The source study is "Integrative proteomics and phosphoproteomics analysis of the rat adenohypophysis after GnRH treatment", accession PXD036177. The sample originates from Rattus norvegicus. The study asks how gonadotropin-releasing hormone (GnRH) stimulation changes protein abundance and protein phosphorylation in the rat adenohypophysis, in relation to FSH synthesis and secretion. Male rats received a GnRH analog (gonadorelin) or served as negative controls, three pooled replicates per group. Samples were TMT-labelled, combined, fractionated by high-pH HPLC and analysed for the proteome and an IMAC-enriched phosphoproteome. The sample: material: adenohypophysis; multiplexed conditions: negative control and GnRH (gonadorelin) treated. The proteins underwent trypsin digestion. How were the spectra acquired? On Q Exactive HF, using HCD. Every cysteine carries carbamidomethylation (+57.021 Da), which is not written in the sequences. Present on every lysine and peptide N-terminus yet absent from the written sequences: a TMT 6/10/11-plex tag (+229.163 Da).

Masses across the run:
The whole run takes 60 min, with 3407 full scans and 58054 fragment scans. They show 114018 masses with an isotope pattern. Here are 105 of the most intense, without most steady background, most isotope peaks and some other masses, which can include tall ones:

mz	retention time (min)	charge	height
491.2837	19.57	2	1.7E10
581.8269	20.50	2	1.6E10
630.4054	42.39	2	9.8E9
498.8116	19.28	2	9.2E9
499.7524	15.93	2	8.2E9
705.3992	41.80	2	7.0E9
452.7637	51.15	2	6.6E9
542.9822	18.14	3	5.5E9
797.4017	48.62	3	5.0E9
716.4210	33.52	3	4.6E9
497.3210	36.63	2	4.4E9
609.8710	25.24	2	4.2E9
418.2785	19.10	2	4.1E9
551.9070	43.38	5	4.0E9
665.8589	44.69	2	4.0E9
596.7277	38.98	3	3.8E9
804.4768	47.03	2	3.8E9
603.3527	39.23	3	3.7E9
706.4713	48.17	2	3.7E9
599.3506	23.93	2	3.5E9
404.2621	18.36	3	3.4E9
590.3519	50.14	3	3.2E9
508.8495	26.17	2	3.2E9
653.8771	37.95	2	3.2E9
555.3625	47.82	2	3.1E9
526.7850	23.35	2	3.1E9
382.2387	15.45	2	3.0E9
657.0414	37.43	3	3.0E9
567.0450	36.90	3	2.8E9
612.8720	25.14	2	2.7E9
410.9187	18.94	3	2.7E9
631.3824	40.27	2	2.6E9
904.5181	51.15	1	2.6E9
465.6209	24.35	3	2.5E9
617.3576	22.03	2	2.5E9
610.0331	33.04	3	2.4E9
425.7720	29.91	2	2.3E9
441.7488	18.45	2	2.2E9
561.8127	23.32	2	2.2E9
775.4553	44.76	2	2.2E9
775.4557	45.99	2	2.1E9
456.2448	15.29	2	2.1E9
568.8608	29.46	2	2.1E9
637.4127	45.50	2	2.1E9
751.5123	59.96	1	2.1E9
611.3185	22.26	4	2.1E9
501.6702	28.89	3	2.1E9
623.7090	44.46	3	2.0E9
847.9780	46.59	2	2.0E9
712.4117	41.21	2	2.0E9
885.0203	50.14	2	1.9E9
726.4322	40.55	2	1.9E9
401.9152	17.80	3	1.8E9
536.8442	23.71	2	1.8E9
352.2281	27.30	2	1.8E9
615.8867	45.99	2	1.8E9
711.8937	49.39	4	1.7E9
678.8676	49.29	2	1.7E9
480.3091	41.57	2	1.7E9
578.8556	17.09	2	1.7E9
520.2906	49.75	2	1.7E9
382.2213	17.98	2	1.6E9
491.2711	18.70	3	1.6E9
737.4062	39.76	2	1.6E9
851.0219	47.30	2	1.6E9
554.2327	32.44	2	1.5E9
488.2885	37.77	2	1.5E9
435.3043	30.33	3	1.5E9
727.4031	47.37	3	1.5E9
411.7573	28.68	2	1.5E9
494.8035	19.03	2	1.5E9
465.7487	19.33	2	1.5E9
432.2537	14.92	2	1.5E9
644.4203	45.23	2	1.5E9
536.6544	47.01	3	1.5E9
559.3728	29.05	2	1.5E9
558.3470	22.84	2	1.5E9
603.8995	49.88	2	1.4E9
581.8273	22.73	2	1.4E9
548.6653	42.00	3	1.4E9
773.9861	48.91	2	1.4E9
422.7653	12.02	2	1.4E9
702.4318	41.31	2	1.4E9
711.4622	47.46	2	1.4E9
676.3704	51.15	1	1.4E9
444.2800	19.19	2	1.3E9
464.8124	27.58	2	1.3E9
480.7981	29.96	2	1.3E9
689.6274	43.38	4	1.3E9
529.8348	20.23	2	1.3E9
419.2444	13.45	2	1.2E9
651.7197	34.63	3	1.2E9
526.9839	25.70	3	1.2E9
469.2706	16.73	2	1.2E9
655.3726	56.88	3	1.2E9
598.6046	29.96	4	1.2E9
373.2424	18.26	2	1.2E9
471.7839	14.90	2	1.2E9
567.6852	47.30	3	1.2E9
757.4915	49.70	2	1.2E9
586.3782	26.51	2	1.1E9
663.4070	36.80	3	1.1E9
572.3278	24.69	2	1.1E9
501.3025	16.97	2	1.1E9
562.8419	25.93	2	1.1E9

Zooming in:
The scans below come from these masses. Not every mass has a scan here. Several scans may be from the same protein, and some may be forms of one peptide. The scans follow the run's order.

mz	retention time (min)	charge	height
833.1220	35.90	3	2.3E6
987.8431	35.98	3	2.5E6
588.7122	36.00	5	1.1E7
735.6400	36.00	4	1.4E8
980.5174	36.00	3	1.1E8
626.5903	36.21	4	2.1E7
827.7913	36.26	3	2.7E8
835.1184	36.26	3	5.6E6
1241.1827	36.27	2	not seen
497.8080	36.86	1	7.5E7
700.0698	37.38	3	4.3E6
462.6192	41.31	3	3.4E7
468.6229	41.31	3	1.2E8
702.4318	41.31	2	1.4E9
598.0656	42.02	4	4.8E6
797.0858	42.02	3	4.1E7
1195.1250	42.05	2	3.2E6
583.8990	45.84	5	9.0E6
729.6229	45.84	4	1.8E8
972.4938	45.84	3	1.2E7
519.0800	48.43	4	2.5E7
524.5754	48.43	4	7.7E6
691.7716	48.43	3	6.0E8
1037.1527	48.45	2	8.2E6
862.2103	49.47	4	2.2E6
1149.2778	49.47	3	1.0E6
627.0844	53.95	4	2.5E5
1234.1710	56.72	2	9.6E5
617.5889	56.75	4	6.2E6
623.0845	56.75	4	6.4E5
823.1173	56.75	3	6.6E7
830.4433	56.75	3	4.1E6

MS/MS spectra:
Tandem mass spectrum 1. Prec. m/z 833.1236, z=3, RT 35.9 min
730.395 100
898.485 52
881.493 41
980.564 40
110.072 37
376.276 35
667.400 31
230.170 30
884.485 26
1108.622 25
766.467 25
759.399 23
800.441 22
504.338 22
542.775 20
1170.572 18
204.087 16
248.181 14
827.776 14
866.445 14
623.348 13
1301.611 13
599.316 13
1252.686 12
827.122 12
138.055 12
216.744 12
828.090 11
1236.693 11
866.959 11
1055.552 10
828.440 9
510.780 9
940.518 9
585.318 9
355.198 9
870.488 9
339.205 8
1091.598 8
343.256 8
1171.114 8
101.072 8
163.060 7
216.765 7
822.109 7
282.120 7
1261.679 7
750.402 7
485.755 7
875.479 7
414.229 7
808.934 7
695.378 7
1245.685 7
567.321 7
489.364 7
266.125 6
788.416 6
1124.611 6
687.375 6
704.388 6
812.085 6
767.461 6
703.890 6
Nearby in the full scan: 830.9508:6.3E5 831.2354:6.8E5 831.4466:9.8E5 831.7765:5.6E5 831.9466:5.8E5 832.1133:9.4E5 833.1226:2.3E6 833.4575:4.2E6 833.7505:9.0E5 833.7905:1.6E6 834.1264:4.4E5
Marked peaks: no ion series assigned
Call: none found

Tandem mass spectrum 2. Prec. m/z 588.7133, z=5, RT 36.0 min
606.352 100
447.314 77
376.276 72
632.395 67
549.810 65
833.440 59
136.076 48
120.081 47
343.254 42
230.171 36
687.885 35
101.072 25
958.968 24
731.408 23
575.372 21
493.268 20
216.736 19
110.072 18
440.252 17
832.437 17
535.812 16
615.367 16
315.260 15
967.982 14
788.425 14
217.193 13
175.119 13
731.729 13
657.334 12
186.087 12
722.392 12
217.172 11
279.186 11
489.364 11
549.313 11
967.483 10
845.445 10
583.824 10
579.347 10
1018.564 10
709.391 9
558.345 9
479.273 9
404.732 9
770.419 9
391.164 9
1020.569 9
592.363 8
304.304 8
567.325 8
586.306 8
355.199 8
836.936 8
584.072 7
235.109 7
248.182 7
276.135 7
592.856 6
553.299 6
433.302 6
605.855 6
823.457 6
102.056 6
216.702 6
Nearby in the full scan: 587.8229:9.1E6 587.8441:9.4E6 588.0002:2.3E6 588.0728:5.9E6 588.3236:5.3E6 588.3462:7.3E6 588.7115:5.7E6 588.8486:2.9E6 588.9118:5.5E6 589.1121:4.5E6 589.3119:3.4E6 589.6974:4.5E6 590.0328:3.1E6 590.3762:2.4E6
Marked peaks: 376.276 -> y1; 447.314 -> y2; 575.372 -> y3; 632.395 -> y4; 493.268 -> b7++; 549.810 -> b8++; 606.352 -> b9++; 687.885 -> b10++; 731.408 -> b11++; 788.425 -> b12++; 845.445 -> b13++; 967.483 -> b15++; 558.345 -> y3-NH3; 615.367 -> y4-NH3; 722.392 -> b11-H2O++; 836.936 -> b13-NH3++; 958.968 -> b15-NH3++; 186.087 -> NA internal; 276.135 -> FQ internal; 391.164 -> DFQ internal; 101.072 -> immonium Q; 102.056 -> immonium E; 120.081 -> immonium F; 136.076 -> immonium Y; 230.171 -> whole tag; 967.982 -> b15++ M+1
Call: TSRPENAIIYSNNEDFQVGQAK
Confidence: 0.99
Could also be: none in contention

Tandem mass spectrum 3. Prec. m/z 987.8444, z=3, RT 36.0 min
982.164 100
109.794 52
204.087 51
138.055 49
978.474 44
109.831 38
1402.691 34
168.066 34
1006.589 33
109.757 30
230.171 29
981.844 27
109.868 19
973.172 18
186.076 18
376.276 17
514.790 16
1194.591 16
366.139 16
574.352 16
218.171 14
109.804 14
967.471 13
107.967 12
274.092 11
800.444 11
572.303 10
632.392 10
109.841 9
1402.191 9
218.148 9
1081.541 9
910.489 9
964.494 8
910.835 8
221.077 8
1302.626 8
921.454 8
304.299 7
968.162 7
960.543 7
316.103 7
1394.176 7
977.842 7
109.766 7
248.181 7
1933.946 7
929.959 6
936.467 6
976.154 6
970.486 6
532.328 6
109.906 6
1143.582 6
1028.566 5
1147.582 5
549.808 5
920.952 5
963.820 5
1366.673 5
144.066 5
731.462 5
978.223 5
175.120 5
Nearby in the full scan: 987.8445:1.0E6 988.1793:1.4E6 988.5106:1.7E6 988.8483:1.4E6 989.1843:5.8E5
Marked peaks: no ion series assigned
Call: no peptide assigned

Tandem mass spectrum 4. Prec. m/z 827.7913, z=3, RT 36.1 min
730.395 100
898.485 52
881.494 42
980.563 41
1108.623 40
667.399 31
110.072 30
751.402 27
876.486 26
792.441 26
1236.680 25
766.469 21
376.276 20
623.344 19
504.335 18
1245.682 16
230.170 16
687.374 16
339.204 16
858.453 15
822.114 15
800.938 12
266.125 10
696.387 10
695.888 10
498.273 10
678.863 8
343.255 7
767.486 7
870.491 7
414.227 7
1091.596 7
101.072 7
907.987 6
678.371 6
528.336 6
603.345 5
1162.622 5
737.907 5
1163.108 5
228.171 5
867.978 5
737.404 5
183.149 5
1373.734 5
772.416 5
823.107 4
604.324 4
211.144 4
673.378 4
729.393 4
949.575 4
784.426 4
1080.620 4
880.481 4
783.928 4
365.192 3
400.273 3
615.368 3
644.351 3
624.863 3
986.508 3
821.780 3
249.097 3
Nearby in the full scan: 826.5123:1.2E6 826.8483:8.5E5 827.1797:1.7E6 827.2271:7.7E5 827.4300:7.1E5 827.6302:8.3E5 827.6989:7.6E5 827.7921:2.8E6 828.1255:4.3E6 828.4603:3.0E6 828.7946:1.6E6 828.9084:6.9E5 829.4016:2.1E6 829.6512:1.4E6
Marked peaks: 376.276 -> y1; 504.335 -> y2; 667.399 -> y3; 766.469 -> y4; 881.494 -> y5; 980.563 -> y6; 1245.682 -> y8; 623.344 -> y8++; 792.441 -> y11++; 876.486 -> y13++; 343.255 -> b1; 400.273 -> b2; 528.336 -> b3; 615.368 -> b4; 730.395 -> b5; 898.485 -> b7; 1108.623 -> b9; 1236.680 -> b10; 1373.734 -> b11; 687.374 -> b11++; 751.402 -> b12++; 800.938 -> b13++; 858.453 -> b14++; 907.987 -> b15++; 783.928 -> y11-NH3++; 867.978 -> y13-NH3++; 880.481 -> b7-H2O; 1091.596 -> b9-NH3; 678.371 -> b11-H2O++; 678.863 -> b11-NH3++; 870.491 -> a7; 1080.620 -> a9; 821.780 -> prec-H2O+++; 822.114 -> prec-NH3+++; 183.149 -> PL-CO internal; 211.144 -> PL internal; 266.125 -> QH internal; 339.204 -> PLQ internal; 365.192 -> HQV internal; 604.324 -> PLQHQ internal; 644.351 -> PAPLQH internal; 101.072 -> immonium Q; 110.072 -> immonium H; 230.170 -> whole tag; 784.426 -> y11-NH3++ M+1
Call: LGQSDPAPLQHQVDVYQK
Confidence: 0.99
Could also be: none in contention

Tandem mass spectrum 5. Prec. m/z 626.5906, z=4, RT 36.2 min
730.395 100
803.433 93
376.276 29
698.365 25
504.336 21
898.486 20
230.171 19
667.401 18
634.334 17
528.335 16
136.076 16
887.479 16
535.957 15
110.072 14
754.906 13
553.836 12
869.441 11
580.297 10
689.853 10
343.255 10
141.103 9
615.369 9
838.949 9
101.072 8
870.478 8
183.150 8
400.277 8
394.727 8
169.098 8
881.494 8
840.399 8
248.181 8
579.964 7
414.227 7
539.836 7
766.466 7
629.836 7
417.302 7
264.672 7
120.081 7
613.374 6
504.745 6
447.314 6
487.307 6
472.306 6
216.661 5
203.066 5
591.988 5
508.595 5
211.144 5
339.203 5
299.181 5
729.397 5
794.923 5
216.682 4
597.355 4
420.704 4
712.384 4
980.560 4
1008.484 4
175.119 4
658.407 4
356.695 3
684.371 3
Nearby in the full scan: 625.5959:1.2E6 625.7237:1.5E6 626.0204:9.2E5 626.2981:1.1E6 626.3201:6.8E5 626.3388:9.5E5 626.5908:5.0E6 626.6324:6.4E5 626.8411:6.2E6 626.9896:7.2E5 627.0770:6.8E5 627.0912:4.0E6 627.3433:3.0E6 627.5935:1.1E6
Marked peaks: no ion series assigned
Call: not identified

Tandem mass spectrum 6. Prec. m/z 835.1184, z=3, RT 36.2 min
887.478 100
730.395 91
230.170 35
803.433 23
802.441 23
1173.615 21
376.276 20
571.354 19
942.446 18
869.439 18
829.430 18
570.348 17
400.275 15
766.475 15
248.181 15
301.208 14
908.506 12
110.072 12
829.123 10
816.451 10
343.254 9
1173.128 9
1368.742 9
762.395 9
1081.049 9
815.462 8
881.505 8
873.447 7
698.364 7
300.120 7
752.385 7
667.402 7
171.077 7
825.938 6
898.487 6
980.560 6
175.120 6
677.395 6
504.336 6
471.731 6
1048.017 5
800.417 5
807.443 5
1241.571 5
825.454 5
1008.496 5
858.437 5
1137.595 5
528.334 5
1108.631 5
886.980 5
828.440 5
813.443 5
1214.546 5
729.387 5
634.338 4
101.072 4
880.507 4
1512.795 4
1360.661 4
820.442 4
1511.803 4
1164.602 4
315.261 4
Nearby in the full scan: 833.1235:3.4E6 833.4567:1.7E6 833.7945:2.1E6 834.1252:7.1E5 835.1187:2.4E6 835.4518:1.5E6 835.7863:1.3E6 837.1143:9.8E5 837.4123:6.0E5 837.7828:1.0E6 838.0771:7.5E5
Marked peaks: no ion series assigned
Call: unidentified

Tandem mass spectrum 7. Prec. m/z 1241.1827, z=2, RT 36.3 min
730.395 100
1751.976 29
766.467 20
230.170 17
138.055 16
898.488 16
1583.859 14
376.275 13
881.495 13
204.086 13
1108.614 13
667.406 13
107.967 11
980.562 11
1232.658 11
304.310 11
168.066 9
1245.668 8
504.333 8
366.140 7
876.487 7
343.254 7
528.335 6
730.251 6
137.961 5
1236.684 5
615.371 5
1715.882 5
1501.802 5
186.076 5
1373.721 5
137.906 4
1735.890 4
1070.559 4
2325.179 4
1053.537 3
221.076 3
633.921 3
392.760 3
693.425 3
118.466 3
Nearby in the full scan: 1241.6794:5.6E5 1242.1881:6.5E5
Same neutral mass as scan 4, at another charge and at about the same time. Shared peaks include that scan's y1, y2, y3, y4, y5, y6, y8 and y13++.
Marked peaks: 376.275 -> y1; 504.333 -> y2; 667.406 -> y3; 766.467 -> y4; 881.495 -> y5; 980.562 -> y6; 1245.668 -> y8; 1583.859 -> y11; 1751.976 -> y13; 876.487 -> y13++; 343.254 -> b1; 528.335 -> b3; 615.371 -> b4; 730.395 -> b5; 898.488 -> b7; 1108.614 -> b9; 1236.684 -> b10; 1373.721 -> b11; 1501.802 -> b12; 1715.882 -> b14; 1053.537 -> b17++; 1232.658 -> prec-NH3++; 230.170 -> whole tag
Call: LGQSDPAPLQHQVDVYQK
Confidence: 0.99
Could also be: none in contention

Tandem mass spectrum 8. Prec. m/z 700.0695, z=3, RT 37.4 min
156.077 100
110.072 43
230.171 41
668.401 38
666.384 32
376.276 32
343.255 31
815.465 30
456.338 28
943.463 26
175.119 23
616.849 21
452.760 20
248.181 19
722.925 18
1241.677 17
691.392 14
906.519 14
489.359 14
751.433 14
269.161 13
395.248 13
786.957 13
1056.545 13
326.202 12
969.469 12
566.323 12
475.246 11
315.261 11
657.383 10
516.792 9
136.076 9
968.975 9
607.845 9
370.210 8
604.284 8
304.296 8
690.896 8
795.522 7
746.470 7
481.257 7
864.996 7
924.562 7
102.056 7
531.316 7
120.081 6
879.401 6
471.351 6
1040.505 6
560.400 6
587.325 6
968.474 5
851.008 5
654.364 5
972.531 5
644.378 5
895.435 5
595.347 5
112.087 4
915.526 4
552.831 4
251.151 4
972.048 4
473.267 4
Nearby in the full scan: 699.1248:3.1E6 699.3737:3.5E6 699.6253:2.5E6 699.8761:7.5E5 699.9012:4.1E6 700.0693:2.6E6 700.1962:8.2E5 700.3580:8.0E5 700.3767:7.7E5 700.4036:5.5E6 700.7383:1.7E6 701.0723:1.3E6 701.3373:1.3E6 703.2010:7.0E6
Marked peaks: 156.077 -> y1; 269.161 -> y2; 370.210 -> y3; 654.364 -> y7; 395.248 -> b3++; 452.760 -> b4++; 516.792 -> b5++; 566.323 -> b6++; 616.849 -> b7++; 666.384 -> b8++; 722.925 -> b9++; 751.433 -> b10++; 786.957 -> b11++; 815.465 -> b12++; 864.996 -> b13++; 915.526 -> b14++; 251.151 -> y2-H2O; 607.845 -> b7-H2O++; 657.383 -> b8-H2O++; 906.519 -> b14-H2O++; 110.072 -> immonium H; 230.171 -> whole tag
Call: SKDDQVTVIGAGVTLH
Confidence: 0.99
Could also be: none in contention

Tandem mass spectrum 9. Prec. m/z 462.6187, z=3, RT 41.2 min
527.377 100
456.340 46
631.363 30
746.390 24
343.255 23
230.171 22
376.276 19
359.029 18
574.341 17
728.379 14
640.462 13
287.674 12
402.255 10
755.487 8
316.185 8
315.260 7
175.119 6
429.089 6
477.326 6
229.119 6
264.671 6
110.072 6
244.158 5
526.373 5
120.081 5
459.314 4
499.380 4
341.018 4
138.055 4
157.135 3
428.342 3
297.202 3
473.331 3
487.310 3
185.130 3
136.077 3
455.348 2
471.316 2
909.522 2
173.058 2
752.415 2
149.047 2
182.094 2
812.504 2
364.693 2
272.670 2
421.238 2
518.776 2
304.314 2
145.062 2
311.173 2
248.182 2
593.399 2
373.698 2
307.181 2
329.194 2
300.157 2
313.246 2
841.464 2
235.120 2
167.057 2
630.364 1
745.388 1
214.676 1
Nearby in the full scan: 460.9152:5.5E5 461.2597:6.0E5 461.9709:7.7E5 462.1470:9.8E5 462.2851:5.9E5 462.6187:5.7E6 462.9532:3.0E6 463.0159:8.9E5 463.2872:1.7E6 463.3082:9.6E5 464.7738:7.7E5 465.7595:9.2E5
Marked peaks: 376.276 -> y1; 477.326 -> y2; 574.341 -> y3; 287.674 -> y3++; 631.363 -> y4; 316.185 -> y4++; 746.390 -> y5; 373.698 -> y5++; 343.255 -> b1; 456.340 -> b2; 527.377 -> b3; 640.462 -> b4; 755.487 -> b5; 812.504 -> b6; 909.522 -> b7; 459.314 -> y2-H2O; 307.181 -> y4-H2O++; 728.379 -> y5-H2O; 364.693 -> y5-H2O++; 841.464 -> y6-H2O; 421.238 -> y6-H2O++; 315.260 -> a1; 428.342 -> a2; 499.380 -> a3; 145.062 -> DG-CO internal; 157.135 -> IA-CO internal; 173.058 -> DG internal; 185.130 -> IA internal; 229.119 -> LD internal; 300.157 -> ALD internal; 230.171 -> whole tag
Call: IIALDGD[-18.0106]TK
Confidence: 0.80
Could also be: IIALDGDT[-18.0106]K, probability 0.05

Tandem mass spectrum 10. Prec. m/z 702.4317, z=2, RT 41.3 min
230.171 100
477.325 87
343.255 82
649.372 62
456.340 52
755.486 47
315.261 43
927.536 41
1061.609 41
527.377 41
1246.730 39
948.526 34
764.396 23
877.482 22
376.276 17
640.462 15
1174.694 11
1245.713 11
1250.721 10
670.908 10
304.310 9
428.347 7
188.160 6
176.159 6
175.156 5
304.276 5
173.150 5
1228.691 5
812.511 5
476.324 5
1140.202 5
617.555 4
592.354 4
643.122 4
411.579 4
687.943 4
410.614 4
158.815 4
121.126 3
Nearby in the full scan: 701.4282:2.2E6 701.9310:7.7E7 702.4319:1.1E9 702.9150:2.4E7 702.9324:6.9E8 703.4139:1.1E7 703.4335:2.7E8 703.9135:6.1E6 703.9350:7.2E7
Marked peaks: 376.276 -> y1; 477.325 -> y2; 592.354 -> y3; 649.372 -> y4; 764.396 -> y5; 877.482 -> y6; 948.526 -> y7; 1061.609 -> y8; 343.255 -> b1; 456.340 -> b2; 527.377 -> b3; 640.462 -> b4; 755.486 -> b5; 812.511 -> b6; 927.536 -> b7; 315.261 -> a1; 428.347 -> a2; 230.171 -> whole tag
Call: IIALDGDTK
Confidence: 0.99
Could also be: none in contention

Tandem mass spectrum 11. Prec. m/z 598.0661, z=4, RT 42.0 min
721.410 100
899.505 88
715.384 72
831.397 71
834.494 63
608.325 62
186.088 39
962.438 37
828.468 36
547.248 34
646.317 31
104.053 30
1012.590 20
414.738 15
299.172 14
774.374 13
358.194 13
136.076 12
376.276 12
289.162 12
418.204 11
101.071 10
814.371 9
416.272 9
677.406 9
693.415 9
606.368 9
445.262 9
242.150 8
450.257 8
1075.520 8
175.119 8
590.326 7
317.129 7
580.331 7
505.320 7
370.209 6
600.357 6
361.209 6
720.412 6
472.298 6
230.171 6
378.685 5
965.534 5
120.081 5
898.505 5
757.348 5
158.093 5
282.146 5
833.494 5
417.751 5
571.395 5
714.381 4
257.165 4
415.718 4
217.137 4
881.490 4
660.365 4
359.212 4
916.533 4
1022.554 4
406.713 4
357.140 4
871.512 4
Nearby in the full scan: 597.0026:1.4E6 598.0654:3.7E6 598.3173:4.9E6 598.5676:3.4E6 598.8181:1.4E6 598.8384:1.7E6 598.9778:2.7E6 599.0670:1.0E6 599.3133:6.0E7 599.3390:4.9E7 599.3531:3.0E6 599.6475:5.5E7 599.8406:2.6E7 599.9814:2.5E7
Marked peaks: 376.276 -> y1; 505.320 -> y2; 606.368 -> y3; 677.406 -> y4; 833.494 -> y6; 416.272 -> b2; 660.365 -> b4; 104.053 -> immonium M; 120.081 -> immonium F; 136.076 -> immonium Y; 230.171 -> whole tag
Call: SVPM[+15.9949]STVFYPSDGVATEK
Confidence: 0.90
Could also be: none in contention

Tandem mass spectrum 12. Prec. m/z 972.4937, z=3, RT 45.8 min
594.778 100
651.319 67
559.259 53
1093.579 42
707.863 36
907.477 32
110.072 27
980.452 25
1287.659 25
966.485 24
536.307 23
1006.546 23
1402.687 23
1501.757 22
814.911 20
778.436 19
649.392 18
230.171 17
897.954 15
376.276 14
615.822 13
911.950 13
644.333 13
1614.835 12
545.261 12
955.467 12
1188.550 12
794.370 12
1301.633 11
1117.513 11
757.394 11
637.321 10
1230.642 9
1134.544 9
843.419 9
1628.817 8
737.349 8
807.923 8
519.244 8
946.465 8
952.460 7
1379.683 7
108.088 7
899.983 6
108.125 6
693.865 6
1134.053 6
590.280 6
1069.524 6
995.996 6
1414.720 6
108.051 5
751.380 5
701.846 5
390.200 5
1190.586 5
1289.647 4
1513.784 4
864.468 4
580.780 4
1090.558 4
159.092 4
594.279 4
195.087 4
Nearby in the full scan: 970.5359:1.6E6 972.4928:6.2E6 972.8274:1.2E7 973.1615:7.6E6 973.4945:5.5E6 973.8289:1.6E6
Marked peaks: 376.276 -> y1; 536.307 -> y2; 649.392 -> y3; 778.436 -> y4; 907.477 -> y5; 1006.546 -> y6; 1093.579 -> y7; 1230.642 -> y8; 615.822 -> y8++; 1287.659 -> y9; 644.333 -> y9++; 1402.687 -> y10; 701.846 -> y10++; 1501.757 -> y11; 751.380 -> y11++; 1614.835 -> y12; 807.923 -> y12++; 864.468 -> y13++; 899.983 -> y14++; 390.200 -> b1; 519.244 -> b2; 590.280 -> b3; 737.349 -> b4; 794.370 -> b5; 980.452 -> b6; 1117.513 -> b7; 559.259 -> b7++; 1188.550 -> b8; 594.778 -> b8++; 1301.633 -> b9; 651.319 -> b9++; 1414.720 -> b10; 707.863 -> b10++; 1513.784 -> b11; 757.394 -> b11++; 1628.817 -> b12; 814.911 -> b12++; 843.419 -> b13++; 911.950 -> b14++; 955.467 -> b15++; 1069.524 -> b17++; 1134.053 -> b18++; 1190.586 -> b19++; 946.465 -> b15-H2O++; 995.996 -> b16-H2O++; 952.460 -> a6; 966.485 -> prec-H2O+++; 195.087 -> GH internal; 110.072 -> immonium H; 159.092 -> immonium W; 230.171 -> whole tag
Call: CEAFGWHAIIVDGHSVEELCK
Confidence: 0.99
Could also be: none in contention

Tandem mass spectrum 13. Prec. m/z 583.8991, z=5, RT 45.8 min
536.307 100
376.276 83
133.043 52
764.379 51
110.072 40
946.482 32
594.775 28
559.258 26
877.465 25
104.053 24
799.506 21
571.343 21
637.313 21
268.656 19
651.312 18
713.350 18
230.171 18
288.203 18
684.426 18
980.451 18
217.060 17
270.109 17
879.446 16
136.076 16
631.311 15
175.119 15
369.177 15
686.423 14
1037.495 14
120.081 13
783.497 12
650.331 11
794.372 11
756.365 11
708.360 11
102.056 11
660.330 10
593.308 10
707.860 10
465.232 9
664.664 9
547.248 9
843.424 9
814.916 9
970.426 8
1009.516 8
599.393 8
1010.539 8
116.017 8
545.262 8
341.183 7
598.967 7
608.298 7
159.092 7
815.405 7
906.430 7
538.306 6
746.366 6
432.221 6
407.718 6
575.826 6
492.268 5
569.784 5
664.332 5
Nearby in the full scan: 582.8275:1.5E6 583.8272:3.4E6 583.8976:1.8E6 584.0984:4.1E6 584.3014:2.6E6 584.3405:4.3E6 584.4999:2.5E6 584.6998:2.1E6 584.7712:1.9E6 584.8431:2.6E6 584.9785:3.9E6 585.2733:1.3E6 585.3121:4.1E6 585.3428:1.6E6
Same neutral mass as scan 12, in a different charge state and at about the same time. Recurring here: that scan's b7++, b8++, b9++, b10++, b12++, b13++, y1 and y2.
Marked peaks: 376.276 -> y1; 536.307 -> y2; 268.656 -> y2++; 794.372 -> b5; 980.451 -> b6; 559.258 -> b7++; 594.775 -> b8++; 651.312 -> b9++; 707.860 -> b10++; 814.916 -> b12++; 843.424 -> b13++; 608.298 -> b14+++; 637.313 -> b15+++; 713.350 -> b17+++; 756.365 -> b18+++; 102.056 -> immonium E; 110.072 -> immonium H; 120.081 -> immonium F; 133.043 -> immonium C(cam); 159.092 -> immonium W; 230.171 -> whole tag; 708.360 -> b10++ M+1
Call: CEAFGWHAIIVDGHSVEELCK
Confidence: 0.99
Could also be: none in contention

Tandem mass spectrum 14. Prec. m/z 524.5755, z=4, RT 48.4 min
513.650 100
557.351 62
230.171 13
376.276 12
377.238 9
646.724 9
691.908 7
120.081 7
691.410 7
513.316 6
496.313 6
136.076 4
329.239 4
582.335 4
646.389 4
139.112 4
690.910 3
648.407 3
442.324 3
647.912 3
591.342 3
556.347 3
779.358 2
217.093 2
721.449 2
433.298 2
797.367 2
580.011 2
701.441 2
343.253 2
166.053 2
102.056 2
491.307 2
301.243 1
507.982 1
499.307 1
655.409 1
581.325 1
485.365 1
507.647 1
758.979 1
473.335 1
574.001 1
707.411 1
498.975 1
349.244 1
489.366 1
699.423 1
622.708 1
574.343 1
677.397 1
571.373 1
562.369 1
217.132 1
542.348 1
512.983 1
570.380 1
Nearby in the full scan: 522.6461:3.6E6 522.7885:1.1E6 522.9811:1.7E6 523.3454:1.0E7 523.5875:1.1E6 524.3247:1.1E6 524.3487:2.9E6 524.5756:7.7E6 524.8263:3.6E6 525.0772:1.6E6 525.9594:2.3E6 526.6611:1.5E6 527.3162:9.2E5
Marked peaks: no ion series assigned
Call: no confident match

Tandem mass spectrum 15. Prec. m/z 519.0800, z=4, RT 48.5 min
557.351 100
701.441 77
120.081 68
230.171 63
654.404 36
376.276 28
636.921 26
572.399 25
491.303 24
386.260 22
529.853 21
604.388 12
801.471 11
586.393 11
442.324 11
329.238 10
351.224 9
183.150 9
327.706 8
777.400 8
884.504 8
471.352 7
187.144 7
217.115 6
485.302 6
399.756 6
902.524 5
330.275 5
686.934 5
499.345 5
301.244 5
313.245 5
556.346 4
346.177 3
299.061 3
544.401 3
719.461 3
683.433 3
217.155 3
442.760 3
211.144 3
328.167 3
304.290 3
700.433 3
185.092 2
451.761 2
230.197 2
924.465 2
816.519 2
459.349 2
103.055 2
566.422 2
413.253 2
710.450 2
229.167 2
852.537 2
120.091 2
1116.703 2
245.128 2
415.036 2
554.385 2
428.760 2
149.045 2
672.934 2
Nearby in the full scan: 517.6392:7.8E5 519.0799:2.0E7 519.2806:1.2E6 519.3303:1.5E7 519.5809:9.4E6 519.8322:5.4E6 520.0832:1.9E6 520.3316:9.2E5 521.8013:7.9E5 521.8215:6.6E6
Marked peaks: 376.276 -> y1; 491.303 -> y2; 604.388 -> y3; 701.441 -> y4; 351.224 -> y4++; 529.853 -> y5++; 586.393 -> y6++; 636.921 -> y7++; 710.450 -> y8++; 329.238 -> b1; 442.324 -> b2; 557.351 -> b3; 654.404 -> b4; 801.471 -> b5; 902.524 -> b6; 686.934 -> b8++; 683.433 -> y4-H2O; 884.504 -> b6-H2O; 301.244 -> a1; 183.150 -> PL-CO internal; 211.144 -> PL internal; 245.128 -> PF internal; 328.167 -> PFT-H2O internal; 346.177 -> PFT internal; 471.352 -> IK internal; 554.385 -> TIK-H2O internal; 572.399 -> TIK internal; 816.519 -> PFTIK internal; 120.081 -> immonium F; 230.171 -> whole tag
Call: VLDPFTIKPLDK
Confidence: 0.99
Could also be: none in contention

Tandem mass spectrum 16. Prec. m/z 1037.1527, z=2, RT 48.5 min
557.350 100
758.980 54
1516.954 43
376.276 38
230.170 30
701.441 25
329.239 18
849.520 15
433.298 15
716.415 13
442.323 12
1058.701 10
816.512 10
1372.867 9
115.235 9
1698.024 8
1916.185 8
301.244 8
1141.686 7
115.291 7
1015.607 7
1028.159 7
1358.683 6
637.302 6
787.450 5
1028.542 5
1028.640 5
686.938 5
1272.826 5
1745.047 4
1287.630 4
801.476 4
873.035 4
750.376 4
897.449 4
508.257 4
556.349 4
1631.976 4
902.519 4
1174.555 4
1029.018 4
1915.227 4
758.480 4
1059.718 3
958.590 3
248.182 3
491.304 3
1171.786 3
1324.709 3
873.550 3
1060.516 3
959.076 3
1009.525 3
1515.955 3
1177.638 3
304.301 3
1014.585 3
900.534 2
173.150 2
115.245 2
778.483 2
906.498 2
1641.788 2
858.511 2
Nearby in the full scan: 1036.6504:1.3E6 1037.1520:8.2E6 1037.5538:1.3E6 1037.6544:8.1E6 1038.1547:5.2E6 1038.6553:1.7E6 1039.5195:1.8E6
The same neutral mass as scan 15, at another charge and at about the same time. Shared peaks include scan 15's b2, b3, b5, b6, b8++, y1, y2 and y4.
Marked peaks: 376.276 -> y1; 491.304 -> y2; 701.441 -> y4; 1058.701 -> y5; 1171.786 -> y6; 1272.826 -> y7; 1516.954 -> y9; 758.980 -> y9++; 1631.976 -> y10; 1745.047 -> y11; 873.035 -> y11++; 329.239 -> b1; 442.323 -> b2; 557.350 -> b3; 801.476 -> b5; 902.519 -> b6; 1015.607 -> b7; 1372.867 -> b8; 686.938 -> b8++; 1698.024 -> b11; 849.520 -> b11++; 301.244 -> a1; 1028.159 -> prec-H2O++; 1028.640 -> prec-NH3++; 230.170 -> whole tag
Call: VLDPFTIKPLDK
Confidence: 0.99
Could also be: none in contention

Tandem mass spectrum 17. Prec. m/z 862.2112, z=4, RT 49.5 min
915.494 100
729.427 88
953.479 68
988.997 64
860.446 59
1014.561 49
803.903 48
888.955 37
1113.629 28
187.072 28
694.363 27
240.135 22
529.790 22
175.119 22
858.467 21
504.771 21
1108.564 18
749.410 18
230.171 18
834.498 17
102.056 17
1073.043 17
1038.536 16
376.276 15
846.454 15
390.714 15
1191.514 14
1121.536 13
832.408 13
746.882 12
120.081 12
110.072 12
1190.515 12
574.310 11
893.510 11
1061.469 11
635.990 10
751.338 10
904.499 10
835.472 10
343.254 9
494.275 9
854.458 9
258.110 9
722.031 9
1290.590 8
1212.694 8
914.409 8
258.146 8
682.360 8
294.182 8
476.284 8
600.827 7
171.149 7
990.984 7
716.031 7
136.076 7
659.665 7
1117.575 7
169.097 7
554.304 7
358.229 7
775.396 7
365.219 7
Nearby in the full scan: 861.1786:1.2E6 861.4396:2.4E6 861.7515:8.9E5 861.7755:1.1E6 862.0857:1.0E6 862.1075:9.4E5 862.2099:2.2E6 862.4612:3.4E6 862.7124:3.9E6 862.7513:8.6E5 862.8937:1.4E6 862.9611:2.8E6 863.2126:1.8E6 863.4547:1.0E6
Marked peaks: 175.119 -> y1; 476.284 -> y4; 729.427 -> y7; 365.219 -> y7++; 858.467 -> y8; 915.494 -> y9; 1014.561 -> y10; 1113.629 -> y11; 1212.694 -> y12; 343.254 -> b1; 600.827 -> b8++; 682.360 -> b9++; 746.882 -> b10++; 775.396 -> b11++; 803.903 -> b12++; 860.446 -> b13++; 888.955 -> b14++; 953.479 -> b15++; 988.997 -> b16++; 1038.536 -> b17++; 1117.575 -> b19++; 1073.043 -> b18-H2O++; 1108.564 -> b19-H2O++; 187.072 -> EG internal; 240.135 -> AVS-H2O internal; 258.110 -> GEA internal; 258.146 -> AVS internal; 102.056 -> immonium E; 110.072 -> immonium H; 136.076 -> immonium Y; 230.171 -> whole tag
Call: ILTVEDHYYEGGIGEAVSAVVVGEPGVTVTR
Confidence: 0.99
Could also be: none in contention

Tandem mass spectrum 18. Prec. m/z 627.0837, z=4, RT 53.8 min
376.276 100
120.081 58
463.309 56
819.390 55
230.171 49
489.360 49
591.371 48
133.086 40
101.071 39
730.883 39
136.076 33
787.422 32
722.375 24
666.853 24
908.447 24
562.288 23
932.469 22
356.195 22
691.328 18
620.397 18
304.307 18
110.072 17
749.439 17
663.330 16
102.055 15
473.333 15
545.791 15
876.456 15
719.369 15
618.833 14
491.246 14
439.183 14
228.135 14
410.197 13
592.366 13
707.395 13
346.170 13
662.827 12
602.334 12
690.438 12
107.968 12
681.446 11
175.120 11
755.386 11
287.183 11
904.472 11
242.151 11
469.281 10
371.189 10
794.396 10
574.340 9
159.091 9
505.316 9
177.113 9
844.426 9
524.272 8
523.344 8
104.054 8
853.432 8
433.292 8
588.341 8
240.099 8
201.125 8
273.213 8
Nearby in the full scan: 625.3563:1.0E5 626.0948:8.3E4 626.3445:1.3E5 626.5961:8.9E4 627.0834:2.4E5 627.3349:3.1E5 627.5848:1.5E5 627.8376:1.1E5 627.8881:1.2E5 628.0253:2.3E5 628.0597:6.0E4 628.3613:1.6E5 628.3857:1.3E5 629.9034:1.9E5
Marked peaks: no ion series assigned
Call: no peptide assigned

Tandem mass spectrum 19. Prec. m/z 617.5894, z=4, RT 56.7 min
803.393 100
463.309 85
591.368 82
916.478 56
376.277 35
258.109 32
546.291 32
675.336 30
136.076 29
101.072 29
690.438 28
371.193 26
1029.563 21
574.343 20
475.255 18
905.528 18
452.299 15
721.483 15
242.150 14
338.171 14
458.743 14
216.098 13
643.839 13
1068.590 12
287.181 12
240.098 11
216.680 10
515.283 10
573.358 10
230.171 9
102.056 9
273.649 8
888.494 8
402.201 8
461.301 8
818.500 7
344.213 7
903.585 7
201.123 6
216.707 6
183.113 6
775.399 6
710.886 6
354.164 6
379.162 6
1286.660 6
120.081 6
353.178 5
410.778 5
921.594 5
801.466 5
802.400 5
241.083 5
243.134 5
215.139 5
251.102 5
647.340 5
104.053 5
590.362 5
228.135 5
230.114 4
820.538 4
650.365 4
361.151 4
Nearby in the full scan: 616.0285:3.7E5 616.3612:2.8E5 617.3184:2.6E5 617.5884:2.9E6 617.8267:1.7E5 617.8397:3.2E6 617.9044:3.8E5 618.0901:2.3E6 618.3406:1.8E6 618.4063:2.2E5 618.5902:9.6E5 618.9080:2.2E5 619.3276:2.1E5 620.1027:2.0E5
Marked peaks: 376.277 -> y1; 463.309 -> y2; 591.368 -> y3; 690.438 -> y4; 818.500 -> y5; 905.528 -> y6; 1068.590 -> y7; 344.213 -> b1; 475.255 -> b2; 546.291 -> b3; 675.336 -> b4; 803.393 -> b5; 916.478 -> b6; 1029.563 -> b7; 1286.660 -> b9; 573.358 -> y3-H2O; 574.343 -> y3-NH3; 287.181 -> y3-H2O++; 801.466 -> y5-NH3; 888.494 -> y6-NH3; 710.886 -> y10-H2O++; 647.340 -> a4; 775.399 -> a5; 215.139 -> EI-CO internal; 216.098 -> SQ internal; 228.135 -> QV internal; 230.114 -> EQ-CO internal; 240.098 -> EQ-H2O internal; 242.150 -> QI internal; 243.134 -> EI internal; 251.102 -> YS internal; 258.109 -> EQ internal; 361.151 -> YSQ-H2O internal; 371.193 -> EQI internal; 379.162 -> YSQ internal; 101.072 -> immonium Q; 102.056 -> immonium E; 104.053 -> immonium M; 136.076 -> immonium Y; 230.171 -> whole tag
Call: NMAEQIIQEIYSQVQSK
Confidence: 0.99
Could also be: none in contention

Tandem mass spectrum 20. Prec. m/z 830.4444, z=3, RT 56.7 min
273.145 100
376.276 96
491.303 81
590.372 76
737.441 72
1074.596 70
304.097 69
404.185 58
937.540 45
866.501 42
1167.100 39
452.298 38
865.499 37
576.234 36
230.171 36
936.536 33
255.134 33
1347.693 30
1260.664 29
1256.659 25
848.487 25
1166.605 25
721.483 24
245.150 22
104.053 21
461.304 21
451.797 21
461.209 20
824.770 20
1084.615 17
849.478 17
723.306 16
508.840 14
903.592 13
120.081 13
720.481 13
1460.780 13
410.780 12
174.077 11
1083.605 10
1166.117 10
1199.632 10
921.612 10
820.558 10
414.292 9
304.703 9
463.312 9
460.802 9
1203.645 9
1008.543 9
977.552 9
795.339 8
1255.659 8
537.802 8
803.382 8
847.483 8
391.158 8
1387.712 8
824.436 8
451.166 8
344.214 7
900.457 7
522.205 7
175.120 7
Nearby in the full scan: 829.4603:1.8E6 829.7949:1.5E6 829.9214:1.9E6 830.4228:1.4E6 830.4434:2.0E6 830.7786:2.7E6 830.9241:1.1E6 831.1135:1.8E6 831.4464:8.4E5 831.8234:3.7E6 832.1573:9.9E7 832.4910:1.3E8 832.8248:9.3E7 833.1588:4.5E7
Marked peaks: 175.120 -> y1; 936.536 -> b7-H2O; 937.540 -> b7-NH3; 824.436 -> prec-H2O+++; 824.770 -> prec-NH3+++; 120.081 -> immonium F; 230.171 -> whole tag
Call: TGLRAEPGNATSRDSLFNPTR
Confidence: 0.30
Could also be: NMAEQIIQEIYSQVQSK with a sodium ion in place of a proton (+21.982 Da); the site is not settled, probability 0.05

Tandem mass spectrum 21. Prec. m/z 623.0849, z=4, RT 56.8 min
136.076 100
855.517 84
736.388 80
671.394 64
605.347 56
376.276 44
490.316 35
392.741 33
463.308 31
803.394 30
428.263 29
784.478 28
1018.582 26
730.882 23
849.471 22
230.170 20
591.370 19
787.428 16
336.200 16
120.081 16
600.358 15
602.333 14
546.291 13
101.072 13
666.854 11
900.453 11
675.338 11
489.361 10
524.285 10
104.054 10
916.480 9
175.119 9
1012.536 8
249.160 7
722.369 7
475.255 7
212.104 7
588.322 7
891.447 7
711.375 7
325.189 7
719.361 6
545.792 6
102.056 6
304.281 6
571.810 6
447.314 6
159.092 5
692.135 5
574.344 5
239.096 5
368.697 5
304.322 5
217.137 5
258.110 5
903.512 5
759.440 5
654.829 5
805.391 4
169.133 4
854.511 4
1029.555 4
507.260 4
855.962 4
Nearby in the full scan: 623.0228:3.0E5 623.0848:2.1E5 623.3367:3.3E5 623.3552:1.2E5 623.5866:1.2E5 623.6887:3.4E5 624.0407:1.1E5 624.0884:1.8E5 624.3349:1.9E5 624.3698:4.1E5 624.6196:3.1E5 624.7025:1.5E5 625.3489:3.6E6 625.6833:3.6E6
Marked peaks: no ion series assigned
Call: unknown

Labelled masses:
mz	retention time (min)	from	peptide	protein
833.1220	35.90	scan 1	no label	-
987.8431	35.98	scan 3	no label	-
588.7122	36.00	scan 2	TSRPENAIIYSNNEDFQVGQAK	Tkt
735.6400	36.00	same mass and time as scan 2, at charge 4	TSRPENAIIYSNNEDFQVGQAK	Tkt
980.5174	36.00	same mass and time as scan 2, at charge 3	TSRPENAIIYSNNEDFQVGQAK	Tkt
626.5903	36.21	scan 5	no label	-
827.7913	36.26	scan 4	LGQSDPAPLQHQVDVYQK	Tkt
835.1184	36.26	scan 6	no label	-
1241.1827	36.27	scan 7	LGQSDPAPLQHQVDVYQK	Tkt
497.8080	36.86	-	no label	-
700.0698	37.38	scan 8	SKDDQVTVIGAGVTLH	Tkt
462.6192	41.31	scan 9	IIALDGD[-18.0106]TK (site uncertain)	Tkt
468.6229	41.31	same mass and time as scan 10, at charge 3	IIALDGDTK	Tkt
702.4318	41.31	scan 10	IIALDGDTK	Tkt
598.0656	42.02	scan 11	SVPM[+15.9949]STVFYPSDGVATEK	Tkt
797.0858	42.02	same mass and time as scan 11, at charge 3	SVPM[+15.9949]STVFYPSDGVATEK	Tkt
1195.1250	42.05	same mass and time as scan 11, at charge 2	SVPM[+15.9949]STVFYPSDGVATEK	Tkt
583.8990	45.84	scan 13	CEAFGWHAIIVDGHSVEELCK	Tkt
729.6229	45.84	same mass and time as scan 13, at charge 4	CEAFGWHAIIVDGHSVEELCK	Tkt
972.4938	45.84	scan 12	CEAFGWHAIIVDGHSVEELCK	Tkt
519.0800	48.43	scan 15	VLDPFTIKPLDK	Tkt
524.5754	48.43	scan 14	no label	-
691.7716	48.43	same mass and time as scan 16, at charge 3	VLDPFTIKPLDK	Tkt
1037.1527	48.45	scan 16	VLDPFTIKPLDK	Tkt
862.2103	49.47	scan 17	ILTVEDHYYEGGIGEAVSAVVVGEPGVTVTR	Tkt
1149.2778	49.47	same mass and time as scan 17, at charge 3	ILTVEDHYYEGGIGEAVSAVVVGEPGVTVTR	Tkt
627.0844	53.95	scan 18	no label	-
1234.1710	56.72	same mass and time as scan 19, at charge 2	NMAEQIIQEIYSQVQSK	Tkt
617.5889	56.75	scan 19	NMAEQIIQEIYSQVQSK	Tkt
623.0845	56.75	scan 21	no label	-
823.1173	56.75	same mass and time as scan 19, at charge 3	NMAEQIIQEIYSQVQSK	Tkt
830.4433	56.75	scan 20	TGLRAEPGNATSRDSLFNPTR (only a guess)	-

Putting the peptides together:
- Scans 2, 4, 7, 8, 9, 10, 11, 12, 13, 15, 16, 17 and 19: 9 peptides of Transketolase (Tkt, P50137). These scans cover residues 187-204, 206-226, 265-281, 335-343, 439-456, 472-493, 498-513, 531-542 and 556-586 of its 623 residues.